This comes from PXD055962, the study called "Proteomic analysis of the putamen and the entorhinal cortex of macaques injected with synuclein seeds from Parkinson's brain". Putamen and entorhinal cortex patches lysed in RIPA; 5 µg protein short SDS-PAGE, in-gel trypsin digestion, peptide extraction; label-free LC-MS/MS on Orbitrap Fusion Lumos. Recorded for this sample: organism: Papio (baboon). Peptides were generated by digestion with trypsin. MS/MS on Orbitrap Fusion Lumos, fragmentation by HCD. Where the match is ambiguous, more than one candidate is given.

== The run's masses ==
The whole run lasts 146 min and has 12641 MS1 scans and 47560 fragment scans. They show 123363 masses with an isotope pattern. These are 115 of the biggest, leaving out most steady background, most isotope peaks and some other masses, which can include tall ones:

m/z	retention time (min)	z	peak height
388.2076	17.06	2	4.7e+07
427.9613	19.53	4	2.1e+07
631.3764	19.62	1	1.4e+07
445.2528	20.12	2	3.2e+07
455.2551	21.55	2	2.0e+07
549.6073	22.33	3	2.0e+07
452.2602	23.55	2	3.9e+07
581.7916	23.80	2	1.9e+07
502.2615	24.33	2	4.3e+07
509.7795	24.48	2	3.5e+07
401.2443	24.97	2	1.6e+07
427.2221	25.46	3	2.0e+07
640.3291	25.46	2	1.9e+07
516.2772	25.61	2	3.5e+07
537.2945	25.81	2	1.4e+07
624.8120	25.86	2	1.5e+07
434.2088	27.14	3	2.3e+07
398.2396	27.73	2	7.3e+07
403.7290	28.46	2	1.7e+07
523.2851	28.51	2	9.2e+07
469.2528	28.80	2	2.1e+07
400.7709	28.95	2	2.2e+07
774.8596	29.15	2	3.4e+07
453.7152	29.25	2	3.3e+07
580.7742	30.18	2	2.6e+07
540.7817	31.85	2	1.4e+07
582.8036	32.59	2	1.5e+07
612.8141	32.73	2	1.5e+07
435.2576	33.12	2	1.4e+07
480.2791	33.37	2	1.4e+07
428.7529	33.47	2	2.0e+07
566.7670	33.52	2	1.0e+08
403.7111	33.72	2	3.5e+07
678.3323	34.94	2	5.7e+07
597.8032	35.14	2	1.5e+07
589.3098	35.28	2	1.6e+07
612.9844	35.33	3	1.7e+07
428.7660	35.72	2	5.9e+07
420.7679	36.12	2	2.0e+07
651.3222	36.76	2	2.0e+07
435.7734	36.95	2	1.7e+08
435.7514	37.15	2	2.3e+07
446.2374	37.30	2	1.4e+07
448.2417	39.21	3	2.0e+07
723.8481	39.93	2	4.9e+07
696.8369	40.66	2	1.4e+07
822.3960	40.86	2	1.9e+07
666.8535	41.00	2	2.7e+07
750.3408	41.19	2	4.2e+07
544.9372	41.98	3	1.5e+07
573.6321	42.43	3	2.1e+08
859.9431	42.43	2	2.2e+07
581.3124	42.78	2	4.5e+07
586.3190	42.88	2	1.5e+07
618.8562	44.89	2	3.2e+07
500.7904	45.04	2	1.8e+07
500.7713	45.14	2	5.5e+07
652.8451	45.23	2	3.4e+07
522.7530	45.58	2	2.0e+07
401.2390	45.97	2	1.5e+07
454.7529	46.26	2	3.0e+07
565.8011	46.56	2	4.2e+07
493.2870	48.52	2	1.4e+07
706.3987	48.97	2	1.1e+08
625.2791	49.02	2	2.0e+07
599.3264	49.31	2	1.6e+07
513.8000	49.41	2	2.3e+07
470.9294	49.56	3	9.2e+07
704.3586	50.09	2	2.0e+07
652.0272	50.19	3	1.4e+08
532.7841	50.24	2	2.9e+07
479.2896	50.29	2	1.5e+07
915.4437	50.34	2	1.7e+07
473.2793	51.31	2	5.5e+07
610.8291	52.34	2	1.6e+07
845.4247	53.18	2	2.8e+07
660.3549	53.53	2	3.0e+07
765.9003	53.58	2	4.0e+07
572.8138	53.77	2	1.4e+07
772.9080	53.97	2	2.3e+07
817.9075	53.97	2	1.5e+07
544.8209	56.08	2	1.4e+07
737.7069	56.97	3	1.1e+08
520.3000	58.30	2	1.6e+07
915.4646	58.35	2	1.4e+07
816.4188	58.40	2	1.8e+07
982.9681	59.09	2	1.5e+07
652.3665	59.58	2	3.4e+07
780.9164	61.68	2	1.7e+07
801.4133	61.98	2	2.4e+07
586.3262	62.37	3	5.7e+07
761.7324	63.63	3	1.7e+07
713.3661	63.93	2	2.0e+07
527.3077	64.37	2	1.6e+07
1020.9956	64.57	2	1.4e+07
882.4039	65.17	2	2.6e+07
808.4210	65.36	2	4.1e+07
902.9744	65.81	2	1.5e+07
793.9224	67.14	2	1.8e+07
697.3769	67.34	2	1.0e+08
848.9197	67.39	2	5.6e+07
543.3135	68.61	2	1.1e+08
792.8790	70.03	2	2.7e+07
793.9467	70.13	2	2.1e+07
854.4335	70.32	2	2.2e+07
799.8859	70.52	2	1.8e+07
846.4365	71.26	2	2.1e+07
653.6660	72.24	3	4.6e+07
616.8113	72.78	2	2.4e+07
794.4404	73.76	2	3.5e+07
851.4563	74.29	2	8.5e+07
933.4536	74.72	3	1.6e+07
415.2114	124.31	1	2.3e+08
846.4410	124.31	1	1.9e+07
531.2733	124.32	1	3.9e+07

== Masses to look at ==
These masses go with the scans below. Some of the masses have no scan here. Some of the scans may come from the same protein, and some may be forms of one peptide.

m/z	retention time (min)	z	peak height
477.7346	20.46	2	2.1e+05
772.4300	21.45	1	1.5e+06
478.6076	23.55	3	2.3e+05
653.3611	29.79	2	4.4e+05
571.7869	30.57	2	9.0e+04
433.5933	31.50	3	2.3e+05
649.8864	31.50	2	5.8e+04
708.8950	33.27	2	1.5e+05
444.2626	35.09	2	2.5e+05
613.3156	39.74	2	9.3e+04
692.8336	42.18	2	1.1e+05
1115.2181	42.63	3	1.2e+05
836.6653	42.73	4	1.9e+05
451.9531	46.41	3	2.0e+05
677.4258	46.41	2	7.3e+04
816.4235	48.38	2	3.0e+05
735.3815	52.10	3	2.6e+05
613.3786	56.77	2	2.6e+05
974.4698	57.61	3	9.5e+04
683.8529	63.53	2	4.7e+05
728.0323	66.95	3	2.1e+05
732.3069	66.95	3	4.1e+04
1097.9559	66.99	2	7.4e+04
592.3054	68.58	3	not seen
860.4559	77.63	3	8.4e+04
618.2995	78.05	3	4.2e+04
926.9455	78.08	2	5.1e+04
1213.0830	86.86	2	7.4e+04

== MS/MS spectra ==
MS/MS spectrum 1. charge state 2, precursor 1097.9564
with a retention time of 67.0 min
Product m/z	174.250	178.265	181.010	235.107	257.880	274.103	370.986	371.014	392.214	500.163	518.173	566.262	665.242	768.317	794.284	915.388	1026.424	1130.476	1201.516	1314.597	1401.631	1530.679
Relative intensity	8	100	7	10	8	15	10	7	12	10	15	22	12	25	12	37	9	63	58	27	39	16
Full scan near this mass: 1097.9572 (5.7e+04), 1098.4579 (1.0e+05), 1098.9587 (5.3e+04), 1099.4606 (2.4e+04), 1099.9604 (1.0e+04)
Marked peaks:
y4 392.214
y5 +C(+71.04) 566.262
y7 +SD 768.317
y8 +F 915.388
y10 +SQ 1130.476
y11 +A 1201.516
y12 +L 1314.597
y13 +S 1401.631
y14 +E 1530.679
b3 +SGE 274.103
b5 +ED 518.173
b6 +F 665.242
b7 +E 794.284
y9-NH3 1026.424
b5-H2O 500.163
int(FS) 235.107
First choice: SGEEDFESLASQFSDC(+71.04)SSAK
P(correct): 90%
Also possible: none found
Source protein: Peptidyl-prolyl cis-trans isomerase (PIN1, A0A0A0MWZ5, Papio anubis)

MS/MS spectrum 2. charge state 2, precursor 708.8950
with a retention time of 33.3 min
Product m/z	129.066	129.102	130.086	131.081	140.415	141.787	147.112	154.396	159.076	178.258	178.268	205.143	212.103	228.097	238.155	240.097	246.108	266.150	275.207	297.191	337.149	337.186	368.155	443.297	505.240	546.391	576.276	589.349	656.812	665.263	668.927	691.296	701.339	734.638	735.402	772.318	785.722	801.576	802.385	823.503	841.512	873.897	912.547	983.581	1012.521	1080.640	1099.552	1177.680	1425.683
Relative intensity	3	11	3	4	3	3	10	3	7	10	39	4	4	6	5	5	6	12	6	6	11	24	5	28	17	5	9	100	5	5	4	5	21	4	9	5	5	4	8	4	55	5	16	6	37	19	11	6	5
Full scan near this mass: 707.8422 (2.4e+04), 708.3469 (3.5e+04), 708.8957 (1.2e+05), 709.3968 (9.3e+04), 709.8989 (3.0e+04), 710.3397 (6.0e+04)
Marked peaks:
y1 +K 147.112
y2 +K 275.207
y4 +PA 443.297
y8 841.512
y9 +A 912.547
y10 +A 983.581
y11 +P 1080.640
y12 +P 1177.680
y12 2+ 589.349
b2 +(-17.03)-QQ 240.097
b3 +P 337.149
b5 +PA 505.240
b6 +A 576.276
y1-H2O 129.102
y1-NH3 130.086
y8-H2O 823.503
a2 212.103
int(PPA) 266.150
int(PAK) 297.191
int(PPAA) 337.186
First choice: (-17.03)-QQPPAAPTTVPAKK
P(correct): 99%
Also possible: none found
Source protein: Cell cycle exit and neuronal differentiation 1 (CEND1, A0A8I5R2C5, Papio anubis)

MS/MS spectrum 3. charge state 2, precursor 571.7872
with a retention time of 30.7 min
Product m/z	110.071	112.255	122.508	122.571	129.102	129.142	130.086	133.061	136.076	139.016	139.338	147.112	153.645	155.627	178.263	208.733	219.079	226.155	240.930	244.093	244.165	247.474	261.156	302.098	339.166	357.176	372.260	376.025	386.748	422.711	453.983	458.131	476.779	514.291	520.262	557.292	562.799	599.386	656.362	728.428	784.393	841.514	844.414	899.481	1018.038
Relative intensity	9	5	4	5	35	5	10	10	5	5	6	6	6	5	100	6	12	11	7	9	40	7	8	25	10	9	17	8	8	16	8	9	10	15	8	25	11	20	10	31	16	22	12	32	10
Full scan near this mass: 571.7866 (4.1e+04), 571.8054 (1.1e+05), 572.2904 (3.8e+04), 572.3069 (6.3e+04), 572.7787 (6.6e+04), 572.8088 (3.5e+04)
Marked peaks:
y1 +K 147.112
y2 +P 244.165
y5 +PES 557.292
y6 +V 656.362
y9 +GSV 899.481
b2 +DQ 244.093
y1-H2O 129.102
y1-NH3 130.086
y2-H2O 226.155
First choice: DQGSVVPESPK
P(correct): 99%
Also possible: none found
Source protein: Microtubule associated protein 6 (MAP6, A0A8I5NZJ8, Papio anubis)

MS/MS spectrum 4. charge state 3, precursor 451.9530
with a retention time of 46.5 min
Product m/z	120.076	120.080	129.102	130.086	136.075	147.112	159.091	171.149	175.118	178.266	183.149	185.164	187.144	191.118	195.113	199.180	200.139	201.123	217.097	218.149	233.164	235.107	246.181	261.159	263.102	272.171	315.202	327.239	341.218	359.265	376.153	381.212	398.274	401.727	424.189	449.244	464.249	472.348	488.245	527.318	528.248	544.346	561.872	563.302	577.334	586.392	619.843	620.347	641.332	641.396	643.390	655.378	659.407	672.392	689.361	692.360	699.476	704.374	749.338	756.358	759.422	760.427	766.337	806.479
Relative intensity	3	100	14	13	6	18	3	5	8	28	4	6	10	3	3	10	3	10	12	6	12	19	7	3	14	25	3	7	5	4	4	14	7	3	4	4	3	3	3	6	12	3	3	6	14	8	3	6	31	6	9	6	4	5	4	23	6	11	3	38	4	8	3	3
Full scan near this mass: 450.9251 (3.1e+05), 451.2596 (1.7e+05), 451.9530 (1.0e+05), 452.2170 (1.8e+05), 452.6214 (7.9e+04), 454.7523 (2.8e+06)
Marked peaks:
y1 +K 147.112
y2 +V 246.181
y3 +L 359.265
y4 +L 472.348
y5 +N 586.392
y6 +L 699.476
b3 +KVV 327.239
b4 +A 398.274
b5 +E 527.318
b6 +Q 655.378
y1-H2O 129.102
y1-NH3 130.086
First choice: KVVAEQLNLLVK
P(correct): 90%
Also possible: none found
Source protein: Mannose-6-phosphate isomerase (MPI, A0A096NMS2, Papio anubis)

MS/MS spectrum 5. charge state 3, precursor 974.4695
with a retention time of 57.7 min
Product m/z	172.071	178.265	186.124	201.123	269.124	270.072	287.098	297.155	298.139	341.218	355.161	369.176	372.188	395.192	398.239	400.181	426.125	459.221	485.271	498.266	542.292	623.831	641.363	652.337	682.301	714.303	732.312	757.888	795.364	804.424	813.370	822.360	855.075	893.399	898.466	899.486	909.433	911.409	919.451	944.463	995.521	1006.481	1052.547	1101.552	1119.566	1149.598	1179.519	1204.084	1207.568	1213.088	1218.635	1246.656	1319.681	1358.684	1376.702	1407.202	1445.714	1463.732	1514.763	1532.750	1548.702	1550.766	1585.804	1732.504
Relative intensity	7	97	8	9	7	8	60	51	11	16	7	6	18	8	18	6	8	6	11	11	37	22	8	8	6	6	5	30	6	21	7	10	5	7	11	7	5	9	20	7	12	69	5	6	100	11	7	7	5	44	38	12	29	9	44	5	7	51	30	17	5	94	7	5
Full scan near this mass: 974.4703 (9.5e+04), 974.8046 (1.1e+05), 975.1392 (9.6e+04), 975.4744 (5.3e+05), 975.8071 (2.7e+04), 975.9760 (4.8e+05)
Marked peaks:
y8 898.466
y9 +P 995.521
y9 2+ 498.266
y10 +G 1052.547
y11 +P 1149.598
y12 +P 1246.656
y12 2+ 623.831
y13 2+ +G 652.337
y16 +PGG 1514.763
y16 2+ 757.888
y17 +A 1585.804
y26 2+ 1213.088
b3 +(+42.01)-SAP 298.139
b4 +A 369.176
y26-H2O 2+ 1204.084
First choice: (+42.01)-SAPAQPPAEGTEGTAPGGGPPGPPPNLTSNR
P(correct): 90%
Also possible: none found
Source protein: Vesicle associated membrane protein 1 (VAMP1, A0A8I5NQ28, Papio anubis)

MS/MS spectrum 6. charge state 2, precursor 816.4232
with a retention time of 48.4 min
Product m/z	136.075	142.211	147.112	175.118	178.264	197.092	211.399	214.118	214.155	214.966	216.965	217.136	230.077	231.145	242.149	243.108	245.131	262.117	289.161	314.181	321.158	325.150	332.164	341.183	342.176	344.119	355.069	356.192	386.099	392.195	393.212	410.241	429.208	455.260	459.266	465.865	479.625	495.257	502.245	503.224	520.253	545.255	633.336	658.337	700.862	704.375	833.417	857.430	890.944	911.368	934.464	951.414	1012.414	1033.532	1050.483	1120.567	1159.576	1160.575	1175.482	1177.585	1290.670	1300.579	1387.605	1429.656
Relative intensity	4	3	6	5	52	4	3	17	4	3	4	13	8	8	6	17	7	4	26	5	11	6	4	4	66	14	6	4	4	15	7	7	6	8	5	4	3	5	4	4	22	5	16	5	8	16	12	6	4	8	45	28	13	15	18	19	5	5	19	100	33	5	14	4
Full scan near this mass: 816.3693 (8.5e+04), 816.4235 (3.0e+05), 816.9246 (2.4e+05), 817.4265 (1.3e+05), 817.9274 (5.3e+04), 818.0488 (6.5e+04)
Marked peaks:
y1 +K 147.112
y2 +C(+71.04) 321.158
y3 +A 392.195
y4 +Q 520.253
y5 +I 633.336
y6 +A 704.375
y7 +E 833.417
y8 +T 934.464
y9 +V 1033.532
y10 +S 1120.567
y11 +G 1177.585
y12 +I 1290.670
b2 +VN 214.118
b3 +Q 342.176
b4 +I 455.260
y4-H2O 502.245
y4-NH3 503.224
y11-H2O 1159.576
y13-H2O 2+ 700.862
b2-NH3 197.092
b3-NH3 325.150
b5-NH3 495.257
a3 314.181
int(QI-CO) 214.155
int(QI) 242.149
int(NQ) 243.108
int(NQI) 356.192
y11-H2O M+1 1160.575
First choice: VNQIGSVTEAIQAC(+71.04)K
P(correct): 90%
Also possible: none found
Source protein: phosphopyruvate hydratase (ENO2, A0A096MTX5, Papio anubis)

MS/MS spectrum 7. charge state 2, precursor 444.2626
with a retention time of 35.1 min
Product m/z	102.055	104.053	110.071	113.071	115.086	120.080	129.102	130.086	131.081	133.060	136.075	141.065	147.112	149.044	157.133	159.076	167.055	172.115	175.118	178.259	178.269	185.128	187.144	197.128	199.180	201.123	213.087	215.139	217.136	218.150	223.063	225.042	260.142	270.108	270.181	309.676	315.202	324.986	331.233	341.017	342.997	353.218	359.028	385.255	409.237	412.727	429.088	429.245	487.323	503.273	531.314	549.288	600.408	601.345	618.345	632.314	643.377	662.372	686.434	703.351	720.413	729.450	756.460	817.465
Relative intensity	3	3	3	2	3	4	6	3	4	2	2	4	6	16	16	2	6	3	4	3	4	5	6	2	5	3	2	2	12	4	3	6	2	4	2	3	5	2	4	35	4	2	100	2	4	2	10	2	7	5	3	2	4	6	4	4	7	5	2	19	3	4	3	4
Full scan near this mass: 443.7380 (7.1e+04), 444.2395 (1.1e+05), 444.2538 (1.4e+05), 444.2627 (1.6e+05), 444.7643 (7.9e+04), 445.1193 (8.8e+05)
Marked peaks:
y1 +K 147.112
y2 +A 218.150
y3 +L 331.233
y5 +GV 487.323
y6 +I 600.408
y7 +E 729.450
b2 +GT 159.076
y1-H2O 129.102
y1-NH3 130.086
y2-NH3 201.123
b2-H2O 141.065
b3-H2O 270.108
a2 131.081
immonium E 102.055
First choice: GTEIGVLAK
P(correct): 90%
Also possible: none found
Source protein: GTP:AMP phosphotransferase AK3, mitochondrial (AK3, A0A096P1M3, Papio anubis)

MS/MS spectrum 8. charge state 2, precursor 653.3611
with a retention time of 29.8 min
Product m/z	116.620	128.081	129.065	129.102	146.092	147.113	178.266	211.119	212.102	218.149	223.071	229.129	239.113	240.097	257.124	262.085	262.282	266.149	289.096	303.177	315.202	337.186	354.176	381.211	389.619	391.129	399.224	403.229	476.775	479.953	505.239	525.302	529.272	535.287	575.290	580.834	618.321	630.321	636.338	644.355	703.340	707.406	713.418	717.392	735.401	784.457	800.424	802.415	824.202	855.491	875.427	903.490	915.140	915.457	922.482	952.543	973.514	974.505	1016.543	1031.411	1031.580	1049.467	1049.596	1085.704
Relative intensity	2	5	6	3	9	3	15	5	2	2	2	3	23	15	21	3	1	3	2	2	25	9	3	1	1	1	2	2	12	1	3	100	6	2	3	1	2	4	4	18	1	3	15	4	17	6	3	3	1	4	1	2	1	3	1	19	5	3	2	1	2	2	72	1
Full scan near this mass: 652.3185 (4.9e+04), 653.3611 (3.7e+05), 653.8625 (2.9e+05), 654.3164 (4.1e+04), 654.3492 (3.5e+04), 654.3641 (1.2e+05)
Marked peaks:
y1 +K 147.113
y2 +A 218.149
y3 +P 315.202
y7 713.418
y8 +A 784.457
y9 +A 855.491
y10 +P 952.543
y10 2+ 476.775
y11 +P 1049.596
y11 2+ 525.302
b2 +QQ 257.124
b3 +P 354.176
y1-H2O 129.102
y11-H2O 1031.580
b2-H2O 239.113
b2-NH3 240.097
b5-NH3 505.239
b6-H2O 575.290
b9-NH3 875.427
b10-H2O 973.514
a2 229.129
precursor-H2O 2+ 644.355
int(PPA) 266.149
int(PPAA) 337.186
int(PTTV) 399.224
int(PPAAPT) 535.287
First choice: QQPPAAPTTVPAK
P(correct): 99%
Also possible: none found
Source protein: Cell cycle exit and neuronal differentiation 1 (CEND1, A0A8I5R2C5, Papio anubis)

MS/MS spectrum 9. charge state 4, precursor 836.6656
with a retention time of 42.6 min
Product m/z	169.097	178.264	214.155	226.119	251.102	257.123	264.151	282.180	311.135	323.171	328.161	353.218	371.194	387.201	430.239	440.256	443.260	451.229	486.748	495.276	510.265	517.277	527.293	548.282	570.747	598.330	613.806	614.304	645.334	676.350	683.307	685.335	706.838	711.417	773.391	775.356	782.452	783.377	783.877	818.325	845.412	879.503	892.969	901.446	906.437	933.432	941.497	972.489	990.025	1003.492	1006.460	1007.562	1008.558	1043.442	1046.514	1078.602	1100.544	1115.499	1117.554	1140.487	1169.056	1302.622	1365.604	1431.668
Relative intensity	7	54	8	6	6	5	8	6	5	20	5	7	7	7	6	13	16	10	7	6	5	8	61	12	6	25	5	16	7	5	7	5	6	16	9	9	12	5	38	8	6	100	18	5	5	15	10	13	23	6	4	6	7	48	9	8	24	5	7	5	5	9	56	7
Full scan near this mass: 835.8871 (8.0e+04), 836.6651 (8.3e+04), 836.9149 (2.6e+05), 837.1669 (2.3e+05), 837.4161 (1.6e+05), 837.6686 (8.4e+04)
Marked peaks:
y4 430.239
y5 +P 527.293
y5 2+ 264.151
y6 +A 598.330
y7 +L 711.417
y8 +A 782.452
y9 +P 879.503
y9 2+ 440.256
y10 +Q 1007.562
y11 +A 1078.602
y17 2+ 892.969
y18 2+ +P 941.497
y19 2+ +P 990.025
b2 +YS 251.102
b7 818.325
b10 +PGA 1043.442
b11 +P 1140.487
b11 2+ 570.747
b13 +PQ 1365.604
b13 2+ 683.307
b22 2+ 1169.056
y5-NH3 510.265
y10-H2O 2+ 495.276
int(AP) 169.097
int(PQ) 226.119
int(QQ) 257.123
int(PAL) 282.180
int(PPQ) 323.171
int(QQA) 328.161
int(PALA) 353.218
int(PPQQ) 451.229
int(PPQPP) 517.277
int(PPPQQ) 548.282
int(PPPPQQ) 645.334
y10 M+1 1008.558
First choice: YSEATEHPGAPPQPPPPQQQQAQPALAPPSAR
P(correct): 90%
Also possible: none found
Source protein: Microtubule associated protein 6 (MAP6, A0A8I5NZJ8, Papio anubis)
Further peaks fit a co-eluting peptide: LEQGQAIDDLM(+15.99)PAQK, charge 2, m/z 836.91; its peaks: b3 371.194, y4 443.260, y8 933.432, y9 1046.514, y10 1117.554

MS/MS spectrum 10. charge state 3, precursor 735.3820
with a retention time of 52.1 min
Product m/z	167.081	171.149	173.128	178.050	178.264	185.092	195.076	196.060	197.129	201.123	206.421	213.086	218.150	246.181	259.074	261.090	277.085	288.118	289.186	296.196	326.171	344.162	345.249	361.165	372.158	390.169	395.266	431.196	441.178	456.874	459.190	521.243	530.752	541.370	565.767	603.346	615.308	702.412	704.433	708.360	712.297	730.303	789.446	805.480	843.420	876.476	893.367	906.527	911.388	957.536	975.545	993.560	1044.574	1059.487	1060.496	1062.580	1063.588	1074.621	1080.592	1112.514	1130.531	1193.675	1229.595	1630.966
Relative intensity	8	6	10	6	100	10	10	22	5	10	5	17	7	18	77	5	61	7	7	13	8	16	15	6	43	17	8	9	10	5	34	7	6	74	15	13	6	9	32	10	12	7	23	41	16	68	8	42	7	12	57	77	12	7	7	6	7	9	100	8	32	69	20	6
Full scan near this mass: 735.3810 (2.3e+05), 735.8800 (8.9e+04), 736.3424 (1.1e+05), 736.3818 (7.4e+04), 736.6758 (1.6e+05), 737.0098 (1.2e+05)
Marked peaks:
y2 +AK 218.150
y3 +A 289.186
y6 +NTV 603.346
y7 +V 702.412
y8 +S 789.446
y9 +S 876.476
y10 +V 975.545
y11 +V 1074.621
b8 843.420
b10 +SE 1059.487
b11 +A 1130.531
b11 2+ 565.767
b12 +V 1229.595
b12 2+ 615.308
b14 2+ +VS 708.360
y2-NH3 201.123
y10-H2O 957.536
b10-H2O 2+ 521.243
b11-H2O 1112.514
int(SEA) 288.118
b10 M+1 1060.496
First choice: TKEQAN(+0.98)AVSEAVVSSVNTVAAK
P(correct): 75%
Also possible: TKEQ(+0.98)ANAVSEAVVSSVNTVAAK - 15%
Source protein: Gamma-synuclein (A0A096P4D2, Papio anubis)

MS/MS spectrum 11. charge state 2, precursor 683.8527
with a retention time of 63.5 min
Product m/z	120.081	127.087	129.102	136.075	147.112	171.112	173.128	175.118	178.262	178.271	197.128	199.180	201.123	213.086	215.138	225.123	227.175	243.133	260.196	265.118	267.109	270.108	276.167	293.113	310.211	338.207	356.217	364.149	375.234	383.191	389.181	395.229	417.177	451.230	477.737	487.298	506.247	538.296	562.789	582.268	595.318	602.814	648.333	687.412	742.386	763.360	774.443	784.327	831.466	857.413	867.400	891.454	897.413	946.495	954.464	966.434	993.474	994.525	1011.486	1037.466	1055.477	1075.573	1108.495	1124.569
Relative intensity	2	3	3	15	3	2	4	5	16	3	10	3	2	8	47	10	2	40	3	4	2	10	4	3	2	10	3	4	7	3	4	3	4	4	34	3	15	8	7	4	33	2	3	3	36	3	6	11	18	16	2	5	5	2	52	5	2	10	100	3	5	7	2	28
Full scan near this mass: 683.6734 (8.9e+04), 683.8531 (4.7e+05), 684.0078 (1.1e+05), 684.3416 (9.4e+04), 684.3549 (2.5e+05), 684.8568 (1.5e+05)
Marked peaks:
y1 +R 175.118
y2 +T 276.167
y3 +V 375.234
y4 +Y 538.296
y5 +G 595.318
y6 +F 742.386
y7 +D 857.413
y8 +P 954.464
y8 2+ 477.737
y9 +G 1011.486
y9 2+ 506.247
y10 +L 1124.569
y10 2+ 562.789
b2 +EL 243.133
b3 +L 356.217
y9-H2O 993.474
b2-H2O 225.123
b3-H2O 338.207
b4-H2O 395.229
a2 215.138
int(LG) 171.112
int(VT-CO) 173.128
int(LL-CO) 199.180
int(VT) 201.123
int(PD) 213.086
int(LL) 227.175
int(GPD) 270.108
int(LGPD) 383.191
int(GPDF) 417.177
immonium F 120.081
immonium Y 136.075
First choice: ELLGPDFGYVTR
P(correct): 99%
Also possible: none found
Source protein: Protein-arginine deiminase (PADI2, A0A096MV57, Papio anubis)
Further peaks fit a co-eluting peptide: HEALMSDLSAYGSSIQALR, charge 3, m/z 683.67; its peaks: b2 267.109, b4 451.230, y4 487.298, b5 582.268, y6 687.412, y7 774.443, b7 784.327, y8 831.466, b8 897.413, y9 994.525, b10 1055.477

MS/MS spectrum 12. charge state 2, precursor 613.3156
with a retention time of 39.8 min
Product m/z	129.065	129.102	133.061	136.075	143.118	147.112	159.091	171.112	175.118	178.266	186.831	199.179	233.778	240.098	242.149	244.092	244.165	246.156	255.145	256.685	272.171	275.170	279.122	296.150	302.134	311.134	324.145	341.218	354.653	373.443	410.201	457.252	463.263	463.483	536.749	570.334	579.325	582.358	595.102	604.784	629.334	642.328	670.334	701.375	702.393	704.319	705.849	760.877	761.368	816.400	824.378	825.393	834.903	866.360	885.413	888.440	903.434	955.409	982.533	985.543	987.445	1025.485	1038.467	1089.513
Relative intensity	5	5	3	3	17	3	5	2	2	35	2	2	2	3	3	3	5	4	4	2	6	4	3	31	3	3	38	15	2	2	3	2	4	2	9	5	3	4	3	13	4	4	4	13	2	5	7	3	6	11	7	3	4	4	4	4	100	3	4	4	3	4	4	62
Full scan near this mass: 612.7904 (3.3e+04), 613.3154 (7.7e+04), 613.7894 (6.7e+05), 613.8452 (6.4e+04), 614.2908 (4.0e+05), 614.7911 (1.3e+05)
Marked peaks:
y1 +K 147.112
y2 +P 244.165
y3 +P 341.218
y5 +LQ 582.358
y8 2+ +PM(+15.99)V 463.263
y9 +G 982.533
b2 +DQ 244.092
b8 885.413
y1-H2O 129.102
First choice: DQGPM(+15.99)VLQPPK
P(correct): 90%
Also possible: none found
Source protein: Microtubule associated protein 6 (MAP6, A0A8I5NZJ8, Papio anubis)
Further peaks fit a co-eluting peptide: HWSDMLANPR, charge 2, m/z 613.79; its peaks: y1 175.118, y2 272.171, b2 324.145, y4 457.252, y5 570.334, y6 701.375, y7 816.400, y8 903.434, b8 955.409, y9 1089.513

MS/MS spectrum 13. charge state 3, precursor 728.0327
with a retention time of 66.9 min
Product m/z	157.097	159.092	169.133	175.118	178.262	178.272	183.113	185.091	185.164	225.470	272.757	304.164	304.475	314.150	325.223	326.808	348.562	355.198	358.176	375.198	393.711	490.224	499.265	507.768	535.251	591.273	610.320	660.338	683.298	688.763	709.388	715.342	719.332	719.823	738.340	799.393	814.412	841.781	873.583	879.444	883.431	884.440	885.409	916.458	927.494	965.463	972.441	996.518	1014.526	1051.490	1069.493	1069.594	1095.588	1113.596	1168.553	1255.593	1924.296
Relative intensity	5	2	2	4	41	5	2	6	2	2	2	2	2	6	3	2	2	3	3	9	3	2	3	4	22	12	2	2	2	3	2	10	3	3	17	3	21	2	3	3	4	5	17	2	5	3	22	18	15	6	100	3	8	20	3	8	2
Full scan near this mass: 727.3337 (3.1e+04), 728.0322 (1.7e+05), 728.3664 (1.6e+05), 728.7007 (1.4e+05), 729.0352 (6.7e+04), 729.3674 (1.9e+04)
Marked peaks: nothing assigned
First choice: not identified

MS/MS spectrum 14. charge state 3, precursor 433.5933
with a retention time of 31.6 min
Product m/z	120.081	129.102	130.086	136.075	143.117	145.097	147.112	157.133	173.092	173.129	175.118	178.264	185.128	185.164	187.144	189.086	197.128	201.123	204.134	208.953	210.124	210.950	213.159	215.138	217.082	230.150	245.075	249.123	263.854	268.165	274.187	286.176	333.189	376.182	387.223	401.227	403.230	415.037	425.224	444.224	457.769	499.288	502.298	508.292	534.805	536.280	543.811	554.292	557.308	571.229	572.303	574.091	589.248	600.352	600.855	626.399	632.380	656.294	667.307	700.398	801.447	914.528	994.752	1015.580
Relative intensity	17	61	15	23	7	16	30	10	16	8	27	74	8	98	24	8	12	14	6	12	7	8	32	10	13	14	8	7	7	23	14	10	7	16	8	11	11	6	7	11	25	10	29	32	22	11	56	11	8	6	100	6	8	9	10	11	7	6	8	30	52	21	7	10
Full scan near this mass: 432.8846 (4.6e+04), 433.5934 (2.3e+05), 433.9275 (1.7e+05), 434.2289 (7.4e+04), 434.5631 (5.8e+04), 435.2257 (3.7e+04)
Marked peaks:
y1 +K 147.112
y4 +GGD 376.182
y6 +PV 572.303
y7 +K 700.398
y8 +T 801.447
y8 2+ 401.227
y9 +L 914.528
y9 2+ 457.769
y10 +T 1015.580
y10 2+ 508.292
y11 2+ +A 543.811
y12 2+ +L 600.352
b2 +VL 213.159
y1-H2O 129.102
y1-NH3 130.086
y6-H2O 554.292
y10-H2O 2+ 499.288
y11-H2O 2+ 534.805
a2 185.164
int(AT-CO) 145.097
int(LA-CO) 157.133
int(AT) 173.092
int(LA) 185.128
int(TL-CO) 187.144
int(PV) 197.128
int(TL) 215.138
int(TK) 230.150
int(LAT-H2O) 268.165
int(LAT) 286.176
int(ATLT) 387.223
y12 2+ M+1 600.855
First choice: VLATLTKPVGGDK
P(correct): 99%
Also possible: none found
Source protein: 60S ribosomal protein L6 (A0A096N393, Papio anubis)

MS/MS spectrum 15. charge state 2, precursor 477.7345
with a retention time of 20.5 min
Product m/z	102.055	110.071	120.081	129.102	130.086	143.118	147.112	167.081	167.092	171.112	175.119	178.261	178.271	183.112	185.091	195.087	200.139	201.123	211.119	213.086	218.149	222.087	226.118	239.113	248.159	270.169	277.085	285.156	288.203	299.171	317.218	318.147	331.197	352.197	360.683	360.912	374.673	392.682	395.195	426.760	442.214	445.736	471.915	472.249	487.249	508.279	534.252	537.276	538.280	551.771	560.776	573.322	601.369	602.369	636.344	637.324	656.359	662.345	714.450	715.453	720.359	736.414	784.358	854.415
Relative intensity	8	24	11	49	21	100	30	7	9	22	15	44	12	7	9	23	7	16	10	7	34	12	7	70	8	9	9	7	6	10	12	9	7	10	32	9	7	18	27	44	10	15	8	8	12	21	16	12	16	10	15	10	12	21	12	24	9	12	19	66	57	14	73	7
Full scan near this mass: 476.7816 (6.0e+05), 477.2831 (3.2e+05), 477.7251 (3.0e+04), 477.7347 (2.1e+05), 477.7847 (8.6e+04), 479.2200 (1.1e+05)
Marked peaks:
y1 +K 147.112
y2 +T 248.159
y3 +M(+15.99) 395.195
y4 +I 508.279
y5 +E 637.324
y6 +M(+15.99) 784.358
y6 2+ 392.682
y7 2+ +V 442.214
b2 +AV 171.112
b3 +M(+15.99) 318.147
y1-H2O 129.102
y1-NH3 130.086
y3-CH4SO 331.197
y5-CH4SO 573.322
y6-CH4SO 720.359
y6-CH4SO 2+ 360.683
a2 143.118
precursor-CH4SO 2+ 445.736
immonium E 102.055
First choice: AVM(+15.99)EIM(+15.99)TK
P(correct): 99%
Also possible: none found
Source protein: SH3 domain containing GRB2 like 2, endophilin A1 (SH3GL2, A0A2I3MK86, Papio anubis)

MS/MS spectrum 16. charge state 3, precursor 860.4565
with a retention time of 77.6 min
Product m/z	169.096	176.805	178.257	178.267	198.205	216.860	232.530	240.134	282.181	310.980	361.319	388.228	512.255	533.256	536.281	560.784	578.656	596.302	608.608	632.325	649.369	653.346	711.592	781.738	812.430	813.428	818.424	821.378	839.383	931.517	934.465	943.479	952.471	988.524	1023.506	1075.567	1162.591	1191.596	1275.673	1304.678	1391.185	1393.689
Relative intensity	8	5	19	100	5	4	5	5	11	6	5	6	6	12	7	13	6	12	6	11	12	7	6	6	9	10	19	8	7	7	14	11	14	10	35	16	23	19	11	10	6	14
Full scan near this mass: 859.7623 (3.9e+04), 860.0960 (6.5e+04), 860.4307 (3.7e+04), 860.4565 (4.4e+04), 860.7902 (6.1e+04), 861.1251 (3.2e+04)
Marked peaks:
y4 533.256
y5 +V 632.325
y7 +SV 818.424
y9 +GL 988.524
y10 +S 1075.567
y11 +S 1162.591
y12 +I 1275.673
b5 536.281
b8 +N(+0.98)ST 839.383
b9 +I 952.471
b10 +A 1023.506
b10 2+ 512.255
b11 2+ +P 560.784
b12 +A 1191.596
b12 2+ 596.302
b13 +L 1304.678
b8-H2O 821.378
b9-H2O 934.465
int(AP) 169.096
int(APA) 240.134
int(IAP) 282.181
First choice: AVDHIN(+0.98)STIAPALISSGLSVVEQEK
P(correct): 95%
Also possible: none found
Source protein: phosphopyruvate hydratase (ENO2, A0A096MTX5, Papio anubis)

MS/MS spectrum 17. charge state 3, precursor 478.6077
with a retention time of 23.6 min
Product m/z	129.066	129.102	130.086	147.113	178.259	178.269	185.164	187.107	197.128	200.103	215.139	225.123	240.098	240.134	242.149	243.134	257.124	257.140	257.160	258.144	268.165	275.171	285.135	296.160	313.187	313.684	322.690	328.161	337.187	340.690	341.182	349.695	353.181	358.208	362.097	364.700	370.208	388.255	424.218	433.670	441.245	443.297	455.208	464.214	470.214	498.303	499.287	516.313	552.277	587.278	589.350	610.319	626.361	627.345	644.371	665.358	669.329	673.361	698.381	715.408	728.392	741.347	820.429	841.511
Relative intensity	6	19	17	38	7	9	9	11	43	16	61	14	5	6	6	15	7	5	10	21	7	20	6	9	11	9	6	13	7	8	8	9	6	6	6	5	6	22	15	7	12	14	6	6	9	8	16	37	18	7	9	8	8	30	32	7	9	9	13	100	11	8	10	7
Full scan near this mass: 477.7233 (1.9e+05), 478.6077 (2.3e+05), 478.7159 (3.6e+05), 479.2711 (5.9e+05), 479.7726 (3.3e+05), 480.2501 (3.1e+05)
Relative to scan 2, the neutral mass is about 17.03 Da heavier. Recurring here: scan 2's y1, y4, y8 and y12 2+. Shifted by that mass: scan 2's b2 to 257.124.
Marked peaks:
y1 +K 147.113
y4 +PAK 443.297
y8 841.511
y12 2+ 589.350
b2 +QQ 257.124
y1-H2O 129.102
y1-NH3 130.086
y13-H2O 2+ 644.371
b2-NH3 240.098
First choice: QQPPAAPTTVPAKK
P(correct): 90%
Also possible: none found
Source protein: Cell cycle exit and neuronal differentiation 1 (CEND1, A0A8I5R2C5, Papio anubis)

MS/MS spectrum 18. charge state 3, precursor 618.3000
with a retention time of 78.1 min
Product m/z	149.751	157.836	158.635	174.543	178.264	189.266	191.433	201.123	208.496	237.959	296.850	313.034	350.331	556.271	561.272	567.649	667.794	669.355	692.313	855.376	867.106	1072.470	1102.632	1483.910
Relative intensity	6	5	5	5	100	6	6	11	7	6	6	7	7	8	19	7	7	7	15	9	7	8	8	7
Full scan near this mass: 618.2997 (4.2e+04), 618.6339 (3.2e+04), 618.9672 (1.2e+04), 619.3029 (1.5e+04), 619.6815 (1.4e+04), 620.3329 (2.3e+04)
Marked peaks:
y5 561.272
y6 +M 692.313
y7 +Y 855.376
b5 556.271
b6 +L 669.355
First choice: QALQDLLSEYMNNTGR
P(correct): 90%
Also possible: none found
Source protein: Catenin alpha-2 (CTNNA2, A0A2I3M703, Papio anubis)

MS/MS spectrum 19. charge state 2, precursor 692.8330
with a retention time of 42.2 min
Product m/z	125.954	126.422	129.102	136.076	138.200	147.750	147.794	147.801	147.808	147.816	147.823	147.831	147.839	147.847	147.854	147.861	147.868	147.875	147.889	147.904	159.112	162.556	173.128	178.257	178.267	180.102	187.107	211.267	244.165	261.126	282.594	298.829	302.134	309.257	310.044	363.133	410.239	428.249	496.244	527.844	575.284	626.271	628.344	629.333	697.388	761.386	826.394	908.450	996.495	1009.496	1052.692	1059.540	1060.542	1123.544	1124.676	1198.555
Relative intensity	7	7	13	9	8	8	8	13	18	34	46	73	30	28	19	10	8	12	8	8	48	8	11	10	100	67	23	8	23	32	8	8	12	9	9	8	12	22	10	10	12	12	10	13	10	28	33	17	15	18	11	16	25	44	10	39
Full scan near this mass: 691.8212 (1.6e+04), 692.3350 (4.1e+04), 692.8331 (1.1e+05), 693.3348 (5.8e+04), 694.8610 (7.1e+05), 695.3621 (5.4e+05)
Marked peaks:
y5 626.271
y7 +SL 826.394
y9 +GI 996.495
y11 +DS 1198.555
b2 +SV 187.107
b3 +D 302.134
y1-H2O 129.102
a2 159.112
immonium Y 136.076
First choice: SVDSGISLDNSYK
P(correct): 90%
Also possible: none found
Source protein: Caspase-3 (CASP3, A0A096MZW9, Papio anubis)

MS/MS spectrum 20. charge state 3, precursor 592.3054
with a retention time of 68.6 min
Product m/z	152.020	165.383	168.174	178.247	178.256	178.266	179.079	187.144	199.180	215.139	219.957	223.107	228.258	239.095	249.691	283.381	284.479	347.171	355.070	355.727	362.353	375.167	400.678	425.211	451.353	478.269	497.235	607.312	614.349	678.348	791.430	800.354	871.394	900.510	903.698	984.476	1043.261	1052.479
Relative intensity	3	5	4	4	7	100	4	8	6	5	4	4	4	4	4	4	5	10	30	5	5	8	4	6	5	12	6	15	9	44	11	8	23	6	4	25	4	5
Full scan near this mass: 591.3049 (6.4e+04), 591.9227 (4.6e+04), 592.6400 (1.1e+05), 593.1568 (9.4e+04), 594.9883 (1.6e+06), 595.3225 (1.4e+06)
Marked peaks:
y4 478.269
y5 +E 607.312
y6 +A 678.348
y7 +L 791.430
b4 375.167
b8 800.354
b9 +A 871.394
b10 +L 984.476
y6-CH4SO 614.349
a4 347.171
int(PQAEA) 497.235
First choice: GPGYPQAEALLAEAM(+15.99)LK
P(correct): 90%
Also possible: none found
Source protein: SH3 domain containing GRB2 like 2, endophilin A1 (SH3GL2, A0A2I3MK86, Papio anubis)

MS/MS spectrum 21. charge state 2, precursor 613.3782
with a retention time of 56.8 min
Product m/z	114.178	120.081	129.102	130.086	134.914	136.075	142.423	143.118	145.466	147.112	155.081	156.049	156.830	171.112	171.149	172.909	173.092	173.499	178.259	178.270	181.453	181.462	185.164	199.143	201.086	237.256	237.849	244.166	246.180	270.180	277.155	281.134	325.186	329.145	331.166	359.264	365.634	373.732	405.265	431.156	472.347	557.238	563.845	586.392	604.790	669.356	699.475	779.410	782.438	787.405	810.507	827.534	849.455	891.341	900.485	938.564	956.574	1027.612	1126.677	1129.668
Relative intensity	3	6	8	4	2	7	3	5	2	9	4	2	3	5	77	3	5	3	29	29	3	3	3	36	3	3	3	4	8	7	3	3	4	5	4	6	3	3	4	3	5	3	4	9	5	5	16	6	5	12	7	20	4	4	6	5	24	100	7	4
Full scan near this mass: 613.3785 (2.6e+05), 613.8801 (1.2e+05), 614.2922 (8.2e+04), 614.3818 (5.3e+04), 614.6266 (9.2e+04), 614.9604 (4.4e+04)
Against scan 4, the neutral mass is about 128.10 Da lighter. The peaks in common include that scan's y1, y2, y3, y4, y5 and y6. Shifted by that mass: that scan's b3 to 199.143 (b2 here), b4 to 270.180 (b3 here).
Marked peaks:
y1 +K 147.112
y2 +V 246.180
y3 +L 359.264
y4 +L 472.347
y5 +N 586.392
y6 +L 699.475
y7 +Q 827.534
y8 +E 956.574
y9 +A 1027.612
y10 +V 1126.677
y10 2+ 563.845
b2 +VV 199.143
b3 +A 270.180
y1-H2O 129.102
y1-NH3 130.086
y7-NH3 810.507
y8-H2O 938.564
a2 171.149
int(VA-CO) 143.118
int(VA) 171.112
int(AE-CO) 173.092
int(AE) 201.086
int(AEQ) 329.145
First choice: VVAEQLNLLVK
P(correct): 99%
Also possible: none found
Source protein: Mannose-6-phosphate isomerase (MPI, A0A096NMS2, Papio anubis)

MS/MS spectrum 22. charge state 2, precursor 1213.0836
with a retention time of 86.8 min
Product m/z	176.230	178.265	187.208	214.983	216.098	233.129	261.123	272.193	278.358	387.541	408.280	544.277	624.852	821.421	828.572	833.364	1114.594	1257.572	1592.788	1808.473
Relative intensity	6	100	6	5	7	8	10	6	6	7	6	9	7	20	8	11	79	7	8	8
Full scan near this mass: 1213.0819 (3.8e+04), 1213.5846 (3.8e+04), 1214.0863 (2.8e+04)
Marked peaks:
y7 821.421
y10 +PPV 1114.594
y14 1592.788
b2 +SQ 216.098
b7 833.364
y2-NH3 261.123
int(PDFAI) 544.277
First choice: SQEDPYLSIYDPPVPDFAIMK
P(correct): 60%
Also possible: none found
Source protein: Mannose-6-phosphate isomerase (MPI, A0A096NMS2, Papio anubis), if the peptide is right

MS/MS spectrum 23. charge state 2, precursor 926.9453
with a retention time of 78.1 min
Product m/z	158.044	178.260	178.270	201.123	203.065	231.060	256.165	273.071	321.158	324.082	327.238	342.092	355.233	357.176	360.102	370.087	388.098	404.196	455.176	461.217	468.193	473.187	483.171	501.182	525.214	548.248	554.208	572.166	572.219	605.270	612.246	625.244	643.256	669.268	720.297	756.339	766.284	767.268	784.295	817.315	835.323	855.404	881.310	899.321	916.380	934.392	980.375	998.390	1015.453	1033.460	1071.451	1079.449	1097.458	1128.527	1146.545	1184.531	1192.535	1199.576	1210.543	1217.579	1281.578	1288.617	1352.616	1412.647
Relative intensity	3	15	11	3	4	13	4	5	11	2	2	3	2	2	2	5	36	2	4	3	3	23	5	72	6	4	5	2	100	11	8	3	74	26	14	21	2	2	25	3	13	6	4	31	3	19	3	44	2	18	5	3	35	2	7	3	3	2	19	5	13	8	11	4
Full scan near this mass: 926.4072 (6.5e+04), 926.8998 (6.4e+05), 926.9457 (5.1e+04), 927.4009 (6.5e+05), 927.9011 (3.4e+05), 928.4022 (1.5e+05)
Marked peaks:
y9 1071.451
y10 +L 1184.531
y12 +DL 1412.647
First choice: QALQDLLSEYMNNTGR
P(correct): 60%
Also possible: none found
Source protein: Catenin alpha-2 (CTNNA2, A0A2I3M703, Papio anubis), if the peptide is right

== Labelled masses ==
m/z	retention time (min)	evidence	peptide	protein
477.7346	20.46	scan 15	AVM(+15.99)EIM(+15.99)TK	SH3GL2
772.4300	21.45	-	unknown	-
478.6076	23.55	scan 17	QQPPAAPTTVPAKK	CEND1
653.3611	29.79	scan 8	QQPPAAPTTVPAK	CEND1
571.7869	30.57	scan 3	DQGSVVPESPK	MAP6
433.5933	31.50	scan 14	VLATLTKPVGGDK	60S ribosomal protein L6 (A0A096N393)
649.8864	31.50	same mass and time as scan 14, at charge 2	VLATLTKPVGGDK	60S ribosomal protein L6 (A0A096N393)
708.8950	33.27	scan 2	(-17.03)-QQPPAAPTTVPAKK	CEND1
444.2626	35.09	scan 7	GTEIGVLAK	AK3
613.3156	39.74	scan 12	DQGPM(+15.99)VLQPPK	MAP6
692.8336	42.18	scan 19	SVDSGISLDNSYK	CASP3
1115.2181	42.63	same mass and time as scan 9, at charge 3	YSEATEHPGAPPQPPPPQQQQAQPALAPPSAR	MAP6
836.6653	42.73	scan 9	YSEATEHPGAPPQPPPPQQQQAQPALAPPSAR	MAP6
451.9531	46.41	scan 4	KVVAEQLNLLVK	MPI
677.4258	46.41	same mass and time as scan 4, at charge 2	KVVAEQLNLLVK	MPI
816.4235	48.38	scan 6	VNQIGSVTEAIQAC(+71.04)K	ENO2
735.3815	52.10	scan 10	TKEQAN(+0.98)AVSEAVVSSVNTVAAK (site uncertain)	Gamma-synuclein (A0A096P4D2)
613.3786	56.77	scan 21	VVAEQLNLLVK	MPI
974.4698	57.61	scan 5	(+42.01)-SAPAQPPAEGTEGTAPGGGPPGPPPNLTSNR	VAMP1
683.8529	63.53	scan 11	ELLGPDFGYVTR	PADI2
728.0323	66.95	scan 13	unknown	-
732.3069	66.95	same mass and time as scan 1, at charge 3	SGEEDFESLASQFSDC(+71.04)SSAK	PIN1
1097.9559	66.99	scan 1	SGEEDFESLASQFSDC(+71.04)SSAK	PIN1
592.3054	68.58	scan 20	GPGYPQAEALLAEAM(+15.99)LK	SH3GL2
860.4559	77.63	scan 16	AVDHIN(+0.98)STIAPALISSGLSVVEQEK	ENO2
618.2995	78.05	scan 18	QALQDLLSEYMNNTGR	CTNNA2
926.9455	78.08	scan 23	QALQDLLSEYMNNTGR (uncertain)	CTNNA2, if the peptide is right
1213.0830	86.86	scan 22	SQEDPYLSIYDPPVPDFAIMK (uncertain)	MPI, if the peptide is right

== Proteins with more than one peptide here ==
- Scans 2, 8 and 17: 2 peptides of Cell cycle exit and neuronal differentiation 1 (CEND1, A0A8I5R2C5, Papio anubis). These scans cover residues 49-62 of its 152 residues.
- Scans 3, 9 and 12: 3 peptides of Microtubule associated protein 6 (MAP6, A0A8I5NZJ8, Papio anubis). These scans cover residues 33-64, 551-561 and 705-715 of its 792 residues.
- Scans 4 and 21: 2 peptides of Mannose-6-phosphate isomerase (MPI, A0A096NMS2, Papio anubis). These scans cover residues 209-220 of its 425 residues. Scan 22 may belong here too.
- Scans 6 and 16: 2 peptides of phosphopyruvate hydratase (ENO2, A0A096MTX5, Papio anubis). These scans cover residues 65-89 and 344-358 of its 434 residues.
- Scans 15 and 20: 2 peptides of SH3 domain containing GRB2 like 2, endophilin A1 (SH3GL2, A0A2I3MK86, Papio anubis). These scans cover residues 47-54 and 84-100 of its 353 residues.